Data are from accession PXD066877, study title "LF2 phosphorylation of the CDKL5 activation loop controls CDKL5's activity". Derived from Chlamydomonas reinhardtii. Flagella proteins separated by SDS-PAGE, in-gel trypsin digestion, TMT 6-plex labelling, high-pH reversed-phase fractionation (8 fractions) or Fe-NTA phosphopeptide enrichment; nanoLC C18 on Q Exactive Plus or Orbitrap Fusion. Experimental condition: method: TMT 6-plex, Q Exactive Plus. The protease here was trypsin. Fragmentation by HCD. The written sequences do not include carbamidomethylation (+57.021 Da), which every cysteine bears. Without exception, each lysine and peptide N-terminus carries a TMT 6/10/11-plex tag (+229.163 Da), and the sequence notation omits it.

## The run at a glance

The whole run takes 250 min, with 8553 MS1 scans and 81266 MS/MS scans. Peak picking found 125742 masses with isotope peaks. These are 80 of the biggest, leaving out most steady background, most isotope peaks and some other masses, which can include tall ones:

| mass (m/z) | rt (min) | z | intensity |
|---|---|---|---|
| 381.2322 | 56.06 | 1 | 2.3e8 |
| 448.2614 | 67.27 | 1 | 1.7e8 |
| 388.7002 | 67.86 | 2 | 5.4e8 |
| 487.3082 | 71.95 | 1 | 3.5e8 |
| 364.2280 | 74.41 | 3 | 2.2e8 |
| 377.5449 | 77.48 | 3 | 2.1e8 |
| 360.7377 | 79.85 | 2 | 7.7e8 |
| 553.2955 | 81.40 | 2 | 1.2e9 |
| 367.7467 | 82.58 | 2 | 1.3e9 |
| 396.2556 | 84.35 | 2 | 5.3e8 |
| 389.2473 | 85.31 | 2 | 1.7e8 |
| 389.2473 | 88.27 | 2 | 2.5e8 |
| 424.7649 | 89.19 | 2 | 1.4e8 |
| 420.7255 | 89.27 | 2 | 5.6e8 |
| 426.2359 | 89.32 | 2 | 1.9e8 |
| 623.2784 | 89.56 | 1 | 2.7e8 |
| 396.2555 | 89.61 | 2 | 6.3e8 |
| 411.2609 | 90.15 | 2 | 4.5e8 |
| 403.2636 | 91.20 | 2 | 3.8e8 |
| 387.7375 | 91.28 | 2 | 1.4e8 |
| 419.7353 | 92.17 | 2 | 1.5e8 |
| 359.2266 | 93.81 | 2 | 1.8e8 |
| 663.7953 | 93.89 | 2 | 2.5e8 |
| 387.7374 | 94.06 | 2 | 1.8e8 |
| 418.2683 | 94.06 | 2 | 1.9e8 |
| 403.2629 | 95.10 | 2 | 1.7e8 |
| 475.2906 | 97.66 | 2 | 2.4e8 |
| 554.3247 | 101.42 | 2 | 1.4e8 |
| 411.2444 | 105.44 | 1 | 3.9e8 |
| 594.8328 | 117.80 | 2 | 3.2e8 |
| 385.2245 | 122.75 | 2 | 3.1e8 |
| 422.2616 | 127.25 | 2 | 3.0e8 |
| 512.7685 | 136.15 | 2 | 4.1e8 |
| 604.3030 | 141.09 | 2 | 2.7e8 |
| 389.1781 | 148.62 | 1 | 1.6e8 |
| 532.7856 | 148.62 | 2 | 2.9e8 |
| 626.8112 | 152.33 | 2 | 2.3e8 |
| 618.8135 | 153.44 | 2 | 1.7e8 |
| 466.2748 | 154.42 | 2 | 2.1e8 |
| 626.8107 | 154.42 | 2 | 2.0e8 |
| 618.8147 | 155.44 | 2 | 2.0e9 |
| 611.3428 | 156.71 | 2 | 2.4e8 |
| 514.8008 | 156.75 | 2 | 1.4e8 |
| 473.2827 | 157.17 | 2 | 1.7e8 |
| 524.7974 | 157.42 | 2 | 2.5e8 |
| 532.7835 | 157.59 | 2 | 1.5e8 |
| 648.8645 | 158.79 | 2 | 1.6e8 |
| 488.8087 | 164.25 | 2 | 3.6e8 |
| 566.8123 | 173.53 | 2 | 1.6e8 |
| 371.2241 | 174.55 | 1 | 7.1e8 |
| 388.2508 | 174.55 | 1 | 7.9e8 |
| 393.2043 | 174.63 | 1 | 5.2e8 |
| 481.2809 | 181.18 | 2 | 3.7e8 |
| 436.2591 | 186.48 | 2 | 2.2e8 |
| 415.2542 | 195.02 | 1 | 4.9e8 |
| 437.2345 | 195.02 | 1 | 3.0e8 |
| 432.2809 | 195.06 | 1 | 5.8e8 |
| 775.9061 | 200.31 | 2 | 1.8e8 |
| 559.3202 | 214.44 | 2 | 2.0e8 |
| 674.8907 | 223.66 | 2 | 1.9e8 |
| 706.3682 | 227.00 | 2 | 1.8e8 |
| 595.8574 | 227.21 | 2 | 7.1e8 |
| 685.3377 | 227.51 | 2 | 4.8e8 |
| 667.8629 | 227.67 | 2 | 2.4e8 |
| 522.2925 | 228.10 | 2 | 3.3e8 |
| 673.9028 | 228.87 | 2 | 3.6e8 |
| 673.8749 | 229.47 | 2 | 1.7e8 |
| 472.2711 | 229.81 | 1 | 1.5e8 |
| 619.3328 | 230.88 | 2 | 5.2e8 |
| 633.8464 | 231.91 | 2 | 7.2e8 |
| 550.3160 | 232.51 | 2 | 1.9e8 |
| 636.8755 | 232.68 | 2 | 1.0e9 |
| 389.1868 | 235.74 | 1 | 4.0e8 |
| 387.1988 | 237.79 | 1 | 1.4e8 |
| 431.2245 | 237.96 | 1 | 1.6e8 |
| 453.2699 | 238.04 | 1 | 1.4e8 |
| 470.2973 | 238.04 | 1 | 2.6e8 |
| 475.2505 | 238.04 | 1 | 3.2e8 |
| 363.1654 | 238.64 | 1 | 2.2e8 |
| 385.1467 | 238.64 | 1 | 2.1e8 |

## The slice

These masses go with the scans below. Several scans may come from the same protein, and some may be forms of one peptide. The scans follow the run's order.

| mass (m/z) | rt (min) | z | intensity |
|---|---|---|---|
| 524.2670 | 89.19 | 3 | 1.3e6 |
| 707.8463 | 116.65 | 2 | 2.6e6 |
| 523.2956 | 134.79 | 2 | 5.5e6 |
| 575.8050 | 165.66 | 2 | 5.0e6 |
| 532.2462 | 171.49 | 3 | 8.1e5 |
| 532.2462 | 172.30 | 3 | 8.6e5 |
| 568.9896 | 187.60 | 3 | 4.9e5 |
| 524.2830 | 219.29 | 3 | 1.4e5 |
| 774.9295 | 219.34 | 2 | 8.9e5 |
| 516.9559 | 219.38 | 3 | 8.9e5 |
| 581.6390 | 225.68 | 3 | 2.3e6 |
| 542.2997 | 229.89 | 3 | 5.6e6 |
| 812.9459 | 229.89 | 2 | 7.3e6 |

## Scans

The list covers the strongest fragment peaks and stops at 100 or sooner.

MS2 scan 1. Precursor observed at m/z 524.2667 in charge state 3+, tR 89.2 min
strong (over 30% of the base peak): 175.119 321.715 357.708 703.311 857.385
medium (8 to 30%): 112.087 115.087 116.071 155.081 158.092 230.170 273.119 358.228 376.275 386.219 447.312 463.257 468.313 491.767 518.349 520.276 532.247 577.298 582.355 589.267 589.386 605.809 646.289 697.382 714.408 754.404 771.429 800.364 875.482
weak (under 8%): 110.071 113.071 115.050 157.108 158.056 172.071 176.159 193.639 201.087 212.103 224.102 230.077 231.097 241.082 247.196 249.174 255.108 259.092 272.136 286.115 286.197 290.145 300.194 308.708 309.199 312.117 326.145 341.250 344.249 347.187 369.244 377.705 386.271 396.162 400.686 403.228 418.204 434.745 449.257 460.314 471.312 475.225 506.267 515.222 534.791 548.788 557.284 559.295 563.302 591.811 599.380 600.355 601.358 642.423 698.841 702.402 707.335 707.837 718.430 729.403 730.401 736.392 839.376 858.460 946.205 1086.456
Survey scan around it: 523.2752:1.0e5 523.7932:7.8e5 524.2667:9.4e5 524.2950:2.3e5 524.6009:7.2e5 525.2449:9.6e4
Peptide call: RVGGDGPGGGGGGADR - 0.99
Source protein: Cilia- and flagella-associated protein 43 (CHLRE_08g374700v5, A0A2K3DHL8)
Annotation: y1 = 175.119; y2 = 290.145; y4 = 418.204; y5 = 475.225; y6 = 532.247; y7 = 589.267; y8 = 646.289; y9 = 703.311; y10 = 800.364; y10^2+ = 400.686; y11 = 857.385; y13^2+ = 515.222; y14 = 1086.456; b1 = 386.271; b1^2+ = 193.639; b4 = 599.380; b4^2+ = 300.194; b5 = 714.408; b5^2+ = 357.708; b6 = 771.429; b6^2+ = 386.219; b7^2+ = 434.745; b8^2+ = 463.257; b9^2+ = 491.767; b10^2+ = 520.276; b11^2+ = 548.788; b12^2+ = 577.298; b13^2+ = 605.809; b15^2+ = 698.841; y1-18 = 157.108; y1-17 = 158.092; y2-18 = 272.136; y2-17 = 273.119; y11-18 = 839.376; b2-17 = 468.313; b4-17 = 582.355; b5-17 = 697.382; b6-17 = 754.404; b6-17^2+ = 377.705; GG internal = 115.050; GP internal = 155.081; GGG internal = 172.071; GPG internal = 212.103; GGD internal = 230.077; PGGGG internal = 326.145; immonium R-17 = 112.087; cleaved tag = 230.170

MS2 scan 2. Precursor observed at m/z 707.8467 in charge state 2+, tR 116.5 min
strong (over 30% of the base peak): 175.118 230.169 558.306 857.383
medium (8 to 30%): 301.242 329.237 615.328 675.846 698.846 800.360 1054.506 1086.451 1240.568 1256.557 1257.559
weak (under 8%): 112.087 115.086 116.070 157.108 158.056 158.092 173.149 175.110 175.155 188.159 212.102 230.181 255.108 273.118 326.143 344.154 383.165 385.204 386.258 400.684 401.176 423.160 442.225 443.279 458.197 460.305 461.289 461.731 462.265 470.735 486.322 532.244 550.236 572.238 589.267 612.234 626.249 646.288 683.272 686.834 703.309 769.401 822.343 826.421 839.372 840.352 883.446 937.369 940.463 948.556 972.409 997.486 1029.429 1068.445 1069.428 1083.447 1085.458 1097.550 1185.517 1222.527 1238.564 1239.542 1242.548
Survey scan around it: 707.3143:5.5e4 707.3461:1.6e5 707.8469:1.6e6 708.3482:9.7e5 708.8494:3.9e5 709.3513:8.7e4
Against scan 1, the neutral mass is about 156.10 Da lighter. Shared peaks include scan 1's y6, y7, y8, y9, y10, y10^2+, y11 and y14. Shifted by that mass: that scan's b4 to 443.279 (b3 here), b5 to 558.306 (b4 here), b6 to 615.328 (b5 here).
Peptide call: VGGDGPGGGGGGADR - 0.99
Source protein: Cilia- and flagella-associated protein 43 (CHLRE_08g374700v5, A0A2K3DHL8)
Annotation: y1 = 175.118; y6 = 532.244; y7 = 589.267; y8 = 646.288; y9 = 703.309; y10 = 800.360; y10^2+ = 400.684; y11 = 857.383; y12 = 972.409; y13 = 1029.429; y14 = 1086.451; b1 = 329.237; b2 = 386.258; b3 = 443.279; b4 = 558.306; b5 = 615.328; b7 = 769.401; b8 = 826.421; b9 = 883.446; b10 = 940.463; b11 = 997.486; b12 = 1054.506; b14 = 1240.568; y1-18 = 157.108; y1-17 = 158.092; y2-17 = 273.118; y3-17 = 344.154; y4-17 = 401.176; y5-17 = 458.197; y7-17 = 572.238; y11-18 = 839.372; y11-17 = 840.352; y14-18 = 1068.445; y14-17 = 1069.428; a1 = 301.242; prec-18^2+ = 698.846; GPG internal = 212.102; PGGGG internal = 326.143; PGGGGG internal = 383.165; immonium R-17 = 112.087; cleaved tag = 230.169

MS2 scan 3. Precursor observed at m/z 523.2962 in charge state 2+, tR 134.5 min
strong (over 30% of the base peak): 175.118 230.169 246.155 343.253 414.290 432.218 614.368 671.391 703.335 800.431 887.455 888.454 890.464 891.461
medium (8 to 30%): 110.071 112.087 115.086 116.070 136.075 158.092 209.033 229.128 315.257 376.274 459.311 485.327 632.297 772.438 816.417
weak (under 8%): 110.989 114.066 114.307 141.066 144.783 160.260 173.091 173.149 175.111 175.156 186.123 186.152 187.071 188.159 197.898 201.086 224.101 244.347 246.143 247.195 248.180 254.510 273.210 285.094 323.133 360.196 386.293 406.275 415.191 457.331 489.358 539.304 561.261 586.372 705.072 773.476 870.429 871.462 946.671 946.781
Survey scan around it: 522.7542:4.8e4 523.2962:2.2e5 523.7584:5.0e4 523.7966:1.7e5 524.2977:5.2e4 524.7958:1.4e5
Peptide call: LAAEGEAR - 0.99
Source protein: Cilia- and flagella-associated protein 43 (CHLRE_08g374700v5, A0A2K3DHL8)
Annotation: y1 = 175.118; y2 = 246.155; y4 = 432.218; y5 = 561.261; y6 = 632.297; y7 = 703.335; b1 = 343.253; b2 = 414.290; b3 = 485.327; b4 = 614.368; b5 = 671.391; b6 = 800.431; b7 = 871.462; y1-17 = 158.092; y2-17 = 229.128; y4-17 = 415.191; a1 = 315.257; a2 = 386.293; a3 = 457.331; a4 = 586.372; a6 = 772.438; AE-28 internal = 173.091; EG internal = 187.071; AE internal = 201.086; immonium R-17 = 112.087; cleaved tag = 230.169

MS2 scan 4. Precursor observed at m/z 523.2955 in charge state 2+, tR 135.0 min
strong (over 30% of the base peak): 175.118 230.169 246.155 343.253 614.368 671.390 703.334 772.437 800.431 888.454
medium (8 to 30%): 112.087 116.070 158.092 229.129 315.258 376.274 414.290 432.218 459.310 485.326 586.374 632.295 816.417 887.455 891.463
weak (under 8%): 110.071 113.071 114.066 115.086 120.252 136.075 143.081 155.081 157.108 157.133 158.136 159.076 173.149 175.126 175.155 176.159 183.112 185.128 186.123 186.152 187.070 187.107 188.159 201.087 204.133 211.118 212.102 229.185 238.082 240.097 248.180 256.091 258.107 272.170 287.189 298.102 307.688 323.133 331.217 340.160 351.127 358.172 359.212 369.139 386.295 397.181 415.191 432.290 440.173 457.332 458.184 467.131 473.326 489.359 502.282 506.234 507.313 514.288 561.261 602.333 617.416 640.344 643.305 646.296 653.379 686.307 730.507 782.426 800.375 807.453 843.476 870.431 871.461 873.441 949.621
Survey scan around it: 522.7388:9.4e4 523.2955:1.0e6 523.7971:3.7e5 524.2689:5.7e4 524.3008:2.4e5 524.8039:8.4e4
Same precursor as scan 3. Recurring here: that scan's b6, b7, y1, y2, y4, y5, y6 and y7.
Peptide call: LAAEGEAR - 0.99
Source protein: Cilia- and flagella-associated protein 43 (CHLRE_08g374700v5, A0A2K3DHL8)
Annotation: y1 = 175.118; y2 = 246.155; y4 = 432.218; y5 = 561.261; y6 = 632.295; y7 = 703.334; b1 = 343.253; b2 = 414.290; b3 = 485.326; b4 = 614.368; b5 = 671.390; b6 = 800.431; b7 = 871.461; y1-18 = 157.108; y1-17 = 158.092; y2-17 = 229.129; y3-17 = 358.172; y4-17 = 415.191; y7-17 = 686.307; b5-18 = 653.379; b6-18 = 782.426; a1 = 315.258; a2 = 386.295; a3 = 457.332; a4 = 586.374; a6 = 772.437; a7 = 843.476; prec-18^2+ = 514.288; AA-28 internal = 115.086; AA internal = 143.081; EG-28 internal = 159.076; EG internal = 187.070; AE internal = 201.087; AEG-18 internal = 240.097; AEG internal = 258.107; immonium R-17 = 112.087; cleaved tag = 230.169

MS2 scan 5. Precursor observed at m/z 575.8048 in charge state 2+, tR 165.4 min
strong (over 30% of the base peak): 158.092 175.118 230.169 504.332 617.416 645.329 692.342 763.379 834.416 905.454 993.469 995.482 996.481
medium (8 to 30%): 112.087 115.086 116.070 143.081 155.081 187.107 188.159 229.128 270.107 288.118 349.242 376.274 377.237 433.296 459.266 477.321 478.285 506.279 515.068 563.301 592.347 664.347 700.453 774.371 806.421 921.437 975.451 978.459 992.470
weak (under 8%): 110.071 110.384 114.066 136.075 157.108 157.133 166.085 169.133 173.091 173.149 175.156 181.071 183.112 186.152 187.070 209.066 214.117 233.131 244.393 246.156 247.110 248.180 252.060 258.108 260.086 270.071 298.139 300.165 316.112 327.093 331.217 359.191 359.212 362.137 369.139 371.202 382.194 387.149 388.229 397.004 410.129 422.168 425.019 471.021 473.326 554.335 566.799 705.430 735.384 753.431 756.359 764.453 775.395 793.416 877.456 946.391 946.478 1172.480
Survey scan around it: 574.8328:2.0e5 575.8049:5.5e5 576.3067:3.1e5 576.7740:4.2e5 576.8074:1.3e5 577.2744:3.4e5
Peptide call: FEGEAAAAR - 0.99
Source protein: Cilia- and flagella-associated protein 43 (CHLRE_08g374700v5, A0A2K3DHL8)
Annotation: y1 = 175.118; y2 = 246.156; y4 = 388.229; y5 = 459.266; y7 = 645.329; y8 = 774.371; b1 = 377.237; b2 = 506.279; b3 = 563.301; b4 = 692.342; b5 = 763.379; b6 = 834.416; b7 = 905.454; y1-18 = 157.108; y1-17 = 158.092; y2-17 = 229.128; y3-17 = 300.165; y4-17 = 371.202; y8-18 = 756.359; a1 = 349.242; a2 = 478.285; a4 = 664.347; a5 = 735.384; a6 = 806.421; a7 = 877.456; prec-18^2+ = 566.799; AA-28 internal = 115.086; AA internal = 143.081; EG internal = 187.070; AAA internal = 214.117; GEA internal = 258.108; EGE internal = 316.112; EGEA internal = 387.149; immonium R-17 = 112.087; cleaved tag = 230.169

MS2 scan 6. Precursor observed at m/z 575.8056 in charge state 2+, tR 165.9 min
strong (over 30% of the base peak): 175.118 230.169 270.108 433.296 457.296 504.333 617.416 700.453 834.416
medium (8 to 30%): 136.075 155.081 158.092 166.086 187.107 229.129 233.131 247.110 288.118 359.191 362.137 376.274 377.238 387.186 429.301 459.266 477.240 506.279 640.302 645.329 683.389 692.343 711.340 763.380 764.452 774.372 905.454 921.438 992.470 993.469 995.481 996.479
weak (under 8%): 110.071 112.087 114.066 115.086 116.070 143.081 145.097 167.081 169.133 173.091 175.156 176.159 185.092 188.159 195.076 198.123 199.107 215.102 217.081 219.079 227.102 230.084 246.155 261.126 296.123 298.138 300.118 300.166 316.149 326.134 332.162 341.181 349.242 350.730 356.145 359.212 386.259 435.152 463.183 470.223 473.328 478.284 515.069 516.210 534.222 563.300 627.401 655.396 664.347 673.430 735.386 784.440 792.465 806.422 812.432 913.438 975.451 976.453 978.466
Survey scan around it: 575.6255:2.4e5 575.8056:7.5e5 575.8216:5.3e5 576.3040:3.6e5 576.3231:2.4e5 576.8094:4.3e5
The same precursor as scan 5. Recurring here: scan 5's b5, b6, b7, y1, y2, y5, y7 and y8.
Peptide call: FEGEAAAAR - 0.99
Source protein: Cilia- and flagella-associated protein 43 (CHLRE_08g374700v5, A0A2K3DHL8)
Annotation: y1 = 175.118; y2 = 246.155; y5 = 459.266; y7 = 645.329; y8 = 774.372; b1 = 377.238; b2 = 506.279; b3 = 563.300; b4 = 692.343; b5 = 763.380; b6 = 834.416; b7 = 905.454; y1-17 = 158.092; y2-17 = 229.129; y3-17 = 300.166; a1 = 349.242; a2 = 478.284; a4 = 664.347; a5 = 735.386; a6 = 806.422; immonium R-17 = 112.087; cleaved tag = 230.169

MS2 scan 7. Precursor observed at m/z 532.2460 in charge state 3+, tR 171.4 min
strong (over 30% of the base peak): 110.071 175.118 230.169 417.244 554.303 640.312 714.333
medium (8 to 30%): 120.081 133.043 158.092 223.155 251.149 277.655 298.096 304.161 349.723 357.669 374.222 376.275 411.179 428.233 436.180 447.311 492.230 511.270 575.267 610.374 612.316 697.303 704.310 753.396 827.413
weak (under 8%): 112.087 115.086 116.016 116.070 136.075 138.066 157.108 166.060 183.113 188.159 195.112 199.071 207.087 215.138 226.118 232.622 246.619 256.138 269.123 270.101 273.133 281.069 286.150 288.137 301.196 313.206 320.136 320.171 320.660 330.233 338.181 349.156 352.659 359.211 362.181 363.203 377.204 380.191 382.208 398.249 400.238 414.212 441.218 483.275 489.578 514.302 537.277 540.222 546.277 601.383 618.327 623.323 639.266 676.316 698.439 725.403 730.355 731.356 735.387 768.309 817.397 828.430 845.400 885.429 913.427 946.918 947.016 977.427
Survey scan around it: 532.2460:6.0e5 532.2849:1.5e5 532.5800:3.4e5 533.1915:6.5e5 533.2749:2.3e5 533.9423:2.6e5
Peptide call: M[Oxidation]DM[Oxidation]ELCHLER - 0.99
Source protein: Cilia- and flagella-associated protein 43 (CHLRE_08g374700v5, A0A2K3DHL8)
Annotation: y1 = 175.118; y2 = 304.161; y3 = 417.244; y4 = 554.303; y4^2+ = 277.655; y5 = 714.333; y5^2+ = 357.669; y6 = 827.413; y6^2+ = 414.212; b1 = 377.204; b2 = 492.230; b3 = 639.266; b4 = 768.309; y1-18 = 157.108; y1-17 = 158.092; y2-18 = 286.150; y4-17 = 537.277; y5-17 = 697.303; y5-17^2+ = 349.156; b2-64 = 428.233; b3-64 = 575.267; b4-64 = 704.310; b5-64 = 817.397; b6-64 = 977.427; HL-28 internal = 223.155; HL internal = 251.149; CH-28 internal = 270.101; CH internal = 298.096; HLE-18 internal = 362.181; HLE internal = 380.191; LCH internal = 411.179; ELCH internal = 540.222; immonium H = 110.071; immonium R-17 = 112.087; immonium C(cam) = 133.043; cleaved tag = 230.169

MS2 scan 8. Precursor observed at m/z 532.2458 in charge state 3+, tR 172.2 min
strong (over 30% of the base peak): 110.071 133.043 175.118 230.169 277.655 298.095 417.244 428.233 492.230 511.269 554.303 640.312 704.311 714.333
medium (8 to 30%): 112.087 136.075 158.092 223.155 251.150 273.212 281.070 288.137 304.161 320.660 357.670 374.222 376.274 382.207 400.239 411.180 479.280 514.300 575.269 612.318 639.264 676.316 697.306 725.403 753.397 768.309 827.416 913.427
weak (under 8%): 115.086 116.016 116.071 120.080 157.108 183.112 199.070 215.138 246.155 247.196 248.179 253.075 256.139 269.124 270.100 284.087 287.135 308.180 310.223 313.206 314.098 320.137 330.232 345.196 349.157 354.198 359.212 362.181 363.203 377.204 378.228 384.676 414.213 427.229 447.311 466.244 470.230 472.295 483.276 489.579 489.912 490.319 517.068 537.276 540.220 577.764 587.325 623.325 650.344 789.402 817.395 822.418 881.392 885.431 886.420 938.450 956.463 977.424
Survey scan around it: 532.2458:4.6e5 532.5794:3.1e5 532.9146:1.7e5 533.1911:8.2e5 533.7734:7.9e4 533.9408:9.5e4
Same precursor as scan 7. Shared peaks include that scan's y2, y3, y4, y4^2+, y5, y5^2+, y6 and y6^2+.
Peptide call: M[Oxidation]DM[Oxidation]ELCHLER - 0.99
Source protein: Cilia- and flagella-associated protein 43 (CHLRE_08g374700v5, A0A2K3DHL8)
Annotation: y1 = 175.118; y2 = 304.161; y3 = 417.244; y4 = 554.303; y4^2+ = 277.655; y5 = 714.333; y5^2+ = 357.670; y6 = 827.416; y6^2+ = 414.213; y7 = 956.463; b1 = 377.204; b2 = 492.230; b3 = 639.264; b4 = 768.309; b5 = 881.392; y1-18 = 157.108; y1-17 = 158.092; y2-17 = 287.135; y4-17 = 537.276; y5-17 = 697.306; y5-17^2+ = 349.157; y7-18 = 938.450; b2-64 = 428.233; b3-64 = 575.269; b4-64 = 704.311; b5-64 = 817.395; b6-64 = 977.424; HL-28 internal = 223.155; HL internal = 251.150; CH-28 internal = 270.100; CH internal = 298.095; LCH internal = 411.180; ELCH internal = 540.220; immonium H = 110.071; immonium R-17 = 112.087; immonium C(cam) = 133.043; cleaved tag = 230.169

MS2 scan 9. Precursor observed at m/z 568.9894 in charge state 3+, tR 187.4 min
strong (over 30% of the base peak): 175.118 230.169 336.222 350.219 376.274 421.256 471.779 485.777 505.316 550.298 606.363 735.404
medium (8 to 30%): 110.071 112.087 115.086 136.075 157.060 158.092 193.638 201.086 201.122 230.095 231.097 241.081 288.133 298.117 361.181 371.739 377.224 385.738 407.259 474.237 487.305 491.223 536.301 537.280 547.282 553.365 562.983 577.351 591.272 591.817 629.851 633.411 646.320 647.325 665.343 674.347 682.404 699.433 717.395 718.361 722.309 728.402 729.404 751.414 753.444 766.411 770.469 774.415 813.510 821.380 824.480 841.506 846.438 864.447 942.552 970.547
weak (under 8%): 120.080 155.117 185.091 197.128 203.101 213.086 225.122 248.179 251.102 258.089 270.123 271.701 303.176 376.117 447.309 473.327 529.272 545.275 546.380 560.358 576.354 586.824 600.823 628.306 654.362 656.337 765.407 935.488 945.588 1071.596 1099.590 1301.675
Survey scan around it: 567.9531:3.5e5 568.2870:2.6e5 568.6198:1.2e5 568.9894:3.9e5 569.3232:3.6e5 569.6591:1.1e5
Peptide call: RLAEAAEETEK - 0.99
Source protein: Cilia- and flagella-associated protein 43 (CHLRE_08g374700v5, A0A2K3DHL8)
Annotation: y1 = 376.274; y2 = 505.316; y3 = 606.363; y4 = 735.404; y5 = 864.447; y6 = 935.488; b1^2+ = 193.638; b4 = 699.433; b4^2+ = 350.219; b5 = 770.469; b5^2+ = 385.738; b6 = 841.506; b6^2+ = 421.256; b7 = 970.547; b7^2+ = 485.777; b8 = 1099.590; b8^2+ = 550.298; b9^2+ = 600.823; b10^2+ = 665.343; y2-18 = 487.305; y4-18 = 717.395; y5-18 = 846.438; y10-18 = 1301.675; b3-17 = 553.365; b4-17 = 682.404; b5-17 = 753.444; b5-17^2+ = 377.224; b6-17 = 824.480; b9-18^2+ = 591.817; b10-18^2+ = 656.337; a6 = 813.510; a7 = 942.552; a8 = 1071.596; prec-18^3+ = 562.983; AE internal = 201.086; ET-28 internal = 203.101; ET-18 internal = 213.086; ET internal = 231.097; immonium R-17 = 112.087; cleaved tag = 230.169
Probable co-eluting peptide: EDATAPCPSQLGAR (3+, m/z 567.95): y1 = 175.118; y3 = 303.176; b2 = 474.237; b3 = 545.275; b4 = 646.320; y7 = 728.402

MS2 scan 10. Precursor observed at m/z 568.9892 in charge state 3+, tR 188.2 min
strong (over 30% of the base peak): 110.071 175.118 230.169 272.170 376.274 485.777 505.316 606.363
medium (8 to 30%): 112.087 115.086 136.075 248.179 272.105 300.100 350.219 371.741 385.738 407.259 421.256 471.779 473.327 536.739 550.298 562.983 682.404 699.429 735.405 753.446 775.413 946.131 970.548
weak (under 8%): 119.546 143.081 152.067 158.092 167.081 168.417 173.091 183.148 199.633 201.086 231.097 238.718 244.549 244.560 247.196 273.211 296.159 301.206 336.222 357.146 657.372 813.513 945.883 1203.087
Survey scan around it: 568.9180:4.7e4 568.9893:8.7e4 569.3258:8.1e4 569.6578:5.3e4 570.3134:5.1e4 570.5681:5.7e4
The same precursor as scan 9. Shared peaks include scan 9's b6^2+, b7, b7^2+, b8^2+, y1, y2, y3 and y4.
Peptide call: RLAEAAEETEK - 0.99
Source protein: Cilia- and flagella-associated protein 43 (CHLRE_08g374700v5, A0A2K3DHL8)
Annotation: y1 = 376.274; y2 = 505.316; y3 = 606.363; y4 = 735.405; b4 = 699.429; b4^2+ = 350.219; b5^2+ = 385.738; b6^2+ = 421.256; b7 = 970.548; b7^2+ = 485.777; b8^2+ = 550.298; b4-17 = 682.404; b5-17 = 753.446; prec-18^3+ = 562.983; immonium R-17 = 112.087; cleaved tag = 230.169

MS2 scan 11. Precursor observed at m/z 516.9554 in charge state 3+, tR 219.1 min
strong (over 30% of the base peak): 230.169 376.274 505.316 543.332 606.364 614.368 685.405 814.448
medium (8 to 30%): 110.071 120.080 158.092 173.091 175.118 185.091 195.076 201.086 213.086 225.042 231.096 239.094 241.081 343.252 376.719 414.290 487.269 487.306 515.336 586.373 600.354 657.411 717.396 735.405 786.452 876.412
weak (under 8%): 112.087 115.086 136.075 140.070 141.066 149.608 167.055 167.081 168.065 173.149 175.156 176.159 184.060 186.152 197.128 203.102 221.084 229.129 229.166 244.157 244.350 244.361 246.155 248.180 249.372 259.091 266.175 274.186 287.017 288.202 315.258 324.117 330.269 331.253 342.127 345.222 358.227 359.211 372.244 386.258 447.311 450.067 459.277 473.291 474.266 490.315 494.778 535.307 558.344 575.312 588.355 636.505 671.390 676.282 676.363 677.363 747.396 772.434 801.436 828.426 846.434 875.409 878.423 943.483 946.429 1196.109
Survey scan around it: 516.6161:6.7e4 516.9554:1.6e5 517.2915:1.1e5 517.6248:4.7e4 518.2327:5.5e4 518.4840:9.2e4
Against scan 10, this peptide measures about 156.10 Da lighter. Shared peaks include that scan's y1, y2, y3 and y4. Moved by the same mass: scan 10's b4 to 543.332 (b3 here), b7 to 814.448 (b6 here).
Peptide call: LAEAAEETEK - 0.99
Source protein: Cilia- and flagella-associated protein 43 (CHLRE_08g374700v5, A0A2K3DHL8)
Annotation: y1 = 376.274; y2 = 505.316; y3 = 606.364; y4 = 735.405; b1 = 343.252; b2 = 414.290; b3 = 543.332; b4 = 614.368; b5 = 685.405; b6 = 814.448; b7 = 943.483; y2-18 = 487.306; y2-18^2+ = 244.157; y3-18 = 588.355; y4-18 = 717.396; y5-18 = 846.434; a1 = 315.258; a3 = 515.336; a4 = 586.373; a5 = 657.411; a6 = 786.452; AE-28 internal = 173.091; AE internal = 201.086; ET-28 internal = 203.102; ET-18 internal = 213.086; ET internal = 231.096; EE-18 internal = 241.081; EE internal = 259.091; cleaved tag = 230.169

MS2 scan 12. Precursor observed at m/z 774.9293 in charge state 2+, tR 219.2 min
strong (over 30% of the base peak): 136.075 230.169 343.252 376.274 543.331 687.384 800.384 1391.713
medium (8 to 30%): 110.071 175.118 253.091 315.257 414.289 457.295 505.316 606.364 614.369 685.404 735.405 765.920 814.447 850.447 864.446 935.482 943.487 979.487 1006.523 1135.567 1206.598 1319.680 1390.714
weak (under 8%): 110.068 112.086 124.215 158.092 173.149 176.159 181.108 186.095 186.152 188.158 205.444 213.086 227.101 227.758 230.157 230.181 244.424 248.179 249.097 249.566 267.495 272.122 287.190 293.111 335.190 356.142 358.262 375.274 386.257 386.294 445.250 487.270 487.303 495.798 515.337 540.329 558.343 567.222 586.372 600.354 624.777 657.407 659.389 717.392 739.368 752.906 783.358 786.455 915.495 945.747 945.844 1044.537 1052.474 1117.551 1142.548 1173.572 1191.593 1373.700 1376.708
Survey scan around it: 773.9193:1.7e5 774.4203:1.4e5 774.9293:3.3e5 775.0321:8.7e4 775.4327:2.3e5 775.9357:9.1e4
The same neutral mass as scan 11, in a different charge state and at about the same time. Recurring here: that scan's b4, b5, b6, b7, y1, y2, y3 and y4.
Peptide call: LAEAAEETEK - 0.99
Source protein: Cilia- and flagella-associated protein 43 (CHLRE_08g374700v5, A0A2K3DHL8)
Annotation: y1 = 376.274; y2 = 505.316; y3 = 606.364; y4 = 735.405; y5 = 864.446; y6 = 935.482; y7 = 1006.523; y8 = 1135.567; y9 = 1206.598; b1 = 343.252; b2 = 414.289; b3 = 543.331; b4 = 614.369; b5 = 685.404; b6 = 814.447; b7 = 943.487; b8 = 1044.537; b9 = 1173.572; y1-18 = 358.262; y2-18 = 487.303; y4-18 = 717.392; y8-18 = 1117.551; a1 = 315.257; a2 = 386.294; a3 = 515.337; a4 = 586.372; a5 = 657.407; a6 = 786.455; a7 = 915.495; prec-18^2+ = 765.920; AEA internal = 272.122; cleaved tag = 230.169

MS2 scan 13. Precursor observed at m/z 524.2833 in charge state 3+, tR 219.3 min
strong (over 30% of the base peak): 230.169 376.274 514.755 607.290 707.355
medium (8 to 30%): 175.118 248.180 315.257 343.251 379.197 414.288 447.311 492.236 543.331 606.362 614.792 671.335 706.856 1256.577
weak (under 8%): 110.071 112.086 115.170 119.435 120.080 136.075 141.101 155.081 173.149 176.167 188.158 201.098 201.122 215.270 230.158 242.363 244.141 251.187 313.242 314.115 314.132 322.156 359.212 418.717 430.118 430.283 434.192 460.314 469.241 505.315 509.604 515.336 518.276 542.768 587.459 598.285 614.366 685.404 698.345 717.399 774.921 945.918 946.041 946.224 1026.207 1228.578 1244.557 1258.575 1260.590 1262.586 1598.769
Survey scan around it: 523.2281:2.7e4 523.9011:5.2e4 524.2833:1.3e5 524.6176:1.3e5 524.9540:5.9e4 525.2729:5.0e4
Against scan 11, the neutral mass is about 21.98 Da heavier. The peaks in common include that scan's b1, b2, b3, b4, b5, y1, y2 and y3.
Peptide call: LAEAAEETEK and a sodium ion in place of a proton (+21.982 Da), position not fixed by the fragments - 0.90
Source protein: Cilia- and flagella-associated protein 43 (CHLRE_08g374700v5, A0A2K3DHL8)
Annotation: y1 = 376.274; y2 = 505.315; y3 = 606.362; y4^2+ = 379.197; y7^2+ = 514.755; y9 = 1228.578; y9^2+ = 614.792; b1 = 343.251; b2 = 414.288; b3 = 543.331; b4 = 614.366; b5 = 685.404; a1 = 315.257; a3 = 515.336; prec-18^3+ = 518.276; cleaved tag = 230.169

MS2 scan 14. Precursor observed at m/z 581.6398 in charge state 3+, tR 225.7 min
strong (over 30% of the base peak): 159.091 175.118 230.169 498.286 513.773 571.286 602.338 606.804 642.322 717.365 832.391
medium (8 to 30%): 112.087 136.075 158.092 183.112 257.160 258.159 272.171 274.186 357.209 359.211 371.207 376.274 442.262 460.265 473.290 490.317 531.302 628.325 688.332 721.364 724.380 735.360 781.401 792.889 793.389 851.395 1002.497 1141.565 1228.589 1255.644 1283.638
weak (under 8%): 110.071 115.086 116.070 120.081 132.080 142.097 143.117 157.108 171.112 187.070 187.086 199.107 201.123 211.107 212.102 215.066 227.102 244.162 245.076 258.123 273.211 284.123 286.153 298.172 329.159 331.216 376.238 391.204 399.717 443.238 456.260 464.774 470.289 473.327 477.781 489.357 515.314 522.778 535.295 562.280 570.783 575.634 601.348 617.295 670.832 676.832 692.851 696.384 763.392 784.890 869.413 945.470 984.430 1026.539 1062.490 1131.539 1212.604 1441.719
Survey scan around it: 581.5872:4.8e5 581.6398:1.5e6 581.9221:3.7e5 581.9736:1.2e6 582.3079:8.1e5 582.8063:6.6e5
Peptide call: ERPEGLDDAAWVR - 0.99
Source protein: Cilia- and flagella-associated protein 43 (CHLRE_08g374700v5, A0A2K3DHL8)
Annotation: y1 = 175.118; y2 = 274.186; y3 = 460.265; y4 = 531.302; y5 = 602.338; y6 = 717.365; y7 = 832.391; y8 = 945.470; y9 = 1002.497; y10 = 1131.539; y11 = 1228.589; y12^2+ = 692.851; b1 = 359.211; b2 = 515.314; b2^2+ = 258.159; b4^2+ = 371.207; b5^2+ = 399.717; b6^2+ = 456.260; b7 = 1026.539; b7^2+ = 513.773; b8 = 1141.565; b8^2+ = 571.286; b9 = 1212.604; b9^2+ = 606.804; b10 = 1283.638; b10^2+ = 642.322; b11^2+ = 735.360; b12^2+ = 784.890; y1-18 = 157.108; y1-17 = 158.092; y2-17 = 257.160; y3-17 = 443.238; b2-17 = 498.286; b3-17^2+ = 298.172; b4-17 = 724.380; b5-17 = 781.401; b5-17^2+ = 391.204; b8-18^2+ = 562.280; a1 = 331.216; a10 = 1255.644; prec-18^3+ = 575.634; GL-28 internal = 143.117; GL internal = 171.112; EG internal = 187.070; PE-28 internal = 199.107; PE internal = 227.102; AW internal = 258.123; PEG internal = 284.123; WV internal = 286.153; AAW internal = 329.159; immonium R-17 = 112.087; immonium W = 159.091; cleaved tag = 230.169

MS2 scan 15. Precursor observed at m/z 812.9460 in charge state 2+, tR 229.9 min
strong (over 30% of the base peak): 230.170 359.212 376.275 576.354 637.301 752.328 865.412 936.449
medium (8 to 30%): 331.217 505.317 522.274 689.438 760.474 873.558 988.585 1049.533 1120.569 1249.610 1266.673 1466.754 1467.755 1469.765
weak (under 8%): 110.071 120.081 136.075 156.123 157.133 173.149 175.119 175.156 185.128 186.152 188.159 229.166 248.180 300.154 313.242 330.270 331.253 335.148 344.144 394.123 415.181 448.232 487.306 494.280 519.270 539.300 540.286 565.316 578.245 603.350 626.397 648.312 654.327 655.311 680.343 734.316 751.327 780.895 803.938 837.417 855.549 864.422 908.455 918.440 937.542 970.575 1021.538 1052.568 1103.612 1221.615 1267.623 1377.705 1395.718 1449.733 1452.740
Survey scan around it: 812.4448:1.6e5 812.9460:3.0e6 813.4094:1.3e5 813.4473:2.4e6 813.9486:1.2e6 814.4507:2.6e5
Peptide call: EYDDIALAEK - 0.99
Source protein: Cilia- and flagella-associated protein 43 (CHLRE_08g374700v5, A0A2K3DHL8)
Annotation: y1 = 376.275; y2 = 505.317; y3 = 576.354; y4 = 689.438; y5 = 760.474; y6 = 873.558; y7 = 988.585; y8 = 1103.612; y9 = 1266.673; b1 = 359.212; b2 = 522.274; b3 = 637.301; b4 = 752.328; b5 = 865.412; b6 = 936.449; b7 = 1049.533; b8 = 1120.569; b9 = 1249.610; y2-18 = 487.306; y6-18 = 855.549; y7-18 = 970.575; b4-18 = 734.316; b6-18 = 918.440; a1 = 331.217; a2 = 494.280; a5 = 837.417; a6 = 908.455; a7 = 1021.538; a9 = 1221.615; prec-18^2+ = 803.938; IA-28 internal = 157.133; IA internal = 185.128; DIA internal = 300.154; DDI internal = 344.144; YDD internal = 394.123; DDIA internal = 415.181; immonium Y = 136.075; cleaved tag = 230.170

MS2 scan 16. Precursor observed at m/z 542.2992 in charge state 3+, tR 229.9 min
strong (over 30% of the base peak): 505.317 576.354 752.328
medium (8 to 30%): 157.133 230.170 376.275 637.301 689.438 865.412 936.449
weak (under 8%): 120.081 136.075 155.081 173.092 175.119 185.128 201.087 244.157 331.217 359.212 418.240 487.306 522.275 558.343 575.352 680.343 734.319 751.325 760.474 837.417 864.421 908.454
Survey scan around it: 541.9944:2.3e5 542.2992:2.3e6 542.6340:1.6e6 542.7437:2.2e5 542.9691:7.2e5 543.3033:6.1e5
The same neutral mass as scan 15, at another charge and at about the same time. Shared peaks include scan 15's b4, b5, b6, y1, y2, y3, y4 and y5.
Peptide call: EYDDIALAEK - 0.99
Source protein: Cilia- and flagella-associated protein 43 (CHLRE_08g374700v5, A0A2K3DHL8)
Annotation: y1 = 376.275; y2 = 505.317; y3 = 576.354; y4 = 689.438; y5 = 760.474; b1 = 359.212; b2 = 522.275; b3 = 637.301; b4 = 752.328; b5 = 865.412; b6 = 936.449; y2-18 = 487.306; y2-18^2+ = 244.157; y3-18 = 558.343; b4-18 = 734.319; a1 = 331.217; a5 = 837.417; a6 = 908.454; IA-28 internal = 157.133; AE-28 internal = 173.092; IA internal = 185.128; AE internal = 201.087; immonium Y = 136.075; cleaved tag = 230.170

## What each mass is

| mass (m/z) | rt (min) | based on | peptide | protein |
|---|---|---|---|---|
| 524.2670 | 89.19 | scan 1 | RVGGDGPGGGGGGADR | Cilia- and flagella-associated protein 43 (A0A2K3DHL8) |
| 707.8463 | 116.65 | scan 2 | VGGDGPGGGGGGADR | Cilia- and flagella-associated protein 43 (A0A2K3DHL8) |
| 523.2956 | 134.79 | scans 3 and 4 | LAAEGEAR | Cilia- and flagella-associated protein 43 (A0A2K3DHL8) |
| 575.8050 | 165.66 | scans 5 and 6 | FEGEAAAAR | Cilia- and flagella-associated protein 43 (A0A2K3DHL8) |
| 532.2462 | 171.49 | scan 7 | M[Oxidation]DM[Oxidation]ELCHLER | Cilia- and flagella-associated protein 43 (A0A2K3DHL8) |
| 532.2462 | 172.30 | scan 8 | M[Oxidation]DM[Oxidation]ELCHLER | Cilia- and flagella-associated protein 43 (A0A2K3DHL8) |
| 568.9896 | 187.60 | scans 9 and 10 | RLAEAAEETEK | Cilia- and flagella-associated protein 43 (A0A2K3DHL8) |
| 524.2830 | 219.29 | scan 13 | LAEAAEETEK, carrying a sodium ion in place of a proton (+21.982 Da) at an undetermined site | Cilia- and flagella-associated protein 43 (A0A2K3DHL8) |
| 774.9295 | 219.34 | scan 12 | LAEAAEETEK | Cilia- and flagella-associated protein 43 (A0A2K3DHL8) |
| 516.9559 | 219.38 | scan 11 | LAEAAEETEK | Cilia- and flagella-associated protein 43 (A0A2K3DHL8) |
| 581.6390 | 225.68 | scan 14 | ERPEGLDDAAWVR | Cilia- and flagella-associated protein 43 (A0A2K3DHL8) |
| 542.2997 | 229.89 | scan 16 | EYDDIALAEK | Cilia- and flagella-associated protein 43 (A0A2K3DHL8) |
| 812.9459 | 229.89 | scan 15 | EYDDIALAEK | Cilia- and flagella-associated protein 43 (A0A2K3DHL8) |

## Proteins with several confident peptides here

- Scans 1, 2, 3, 4, 5, 6, 7, 8, 9, 10, 11, 12, 13, 14, 15 and 16: 9 peptides of Cilia- and flagella-associated protein 43 (CHLRE_08g374700v5, A0A2K3DHL8). These scans cover residues 1227-1234, 1293-1301, 1641-1651, 1688-1697, 1750-1759, 1914-1929 and 2191-2203 of its 2630 residues.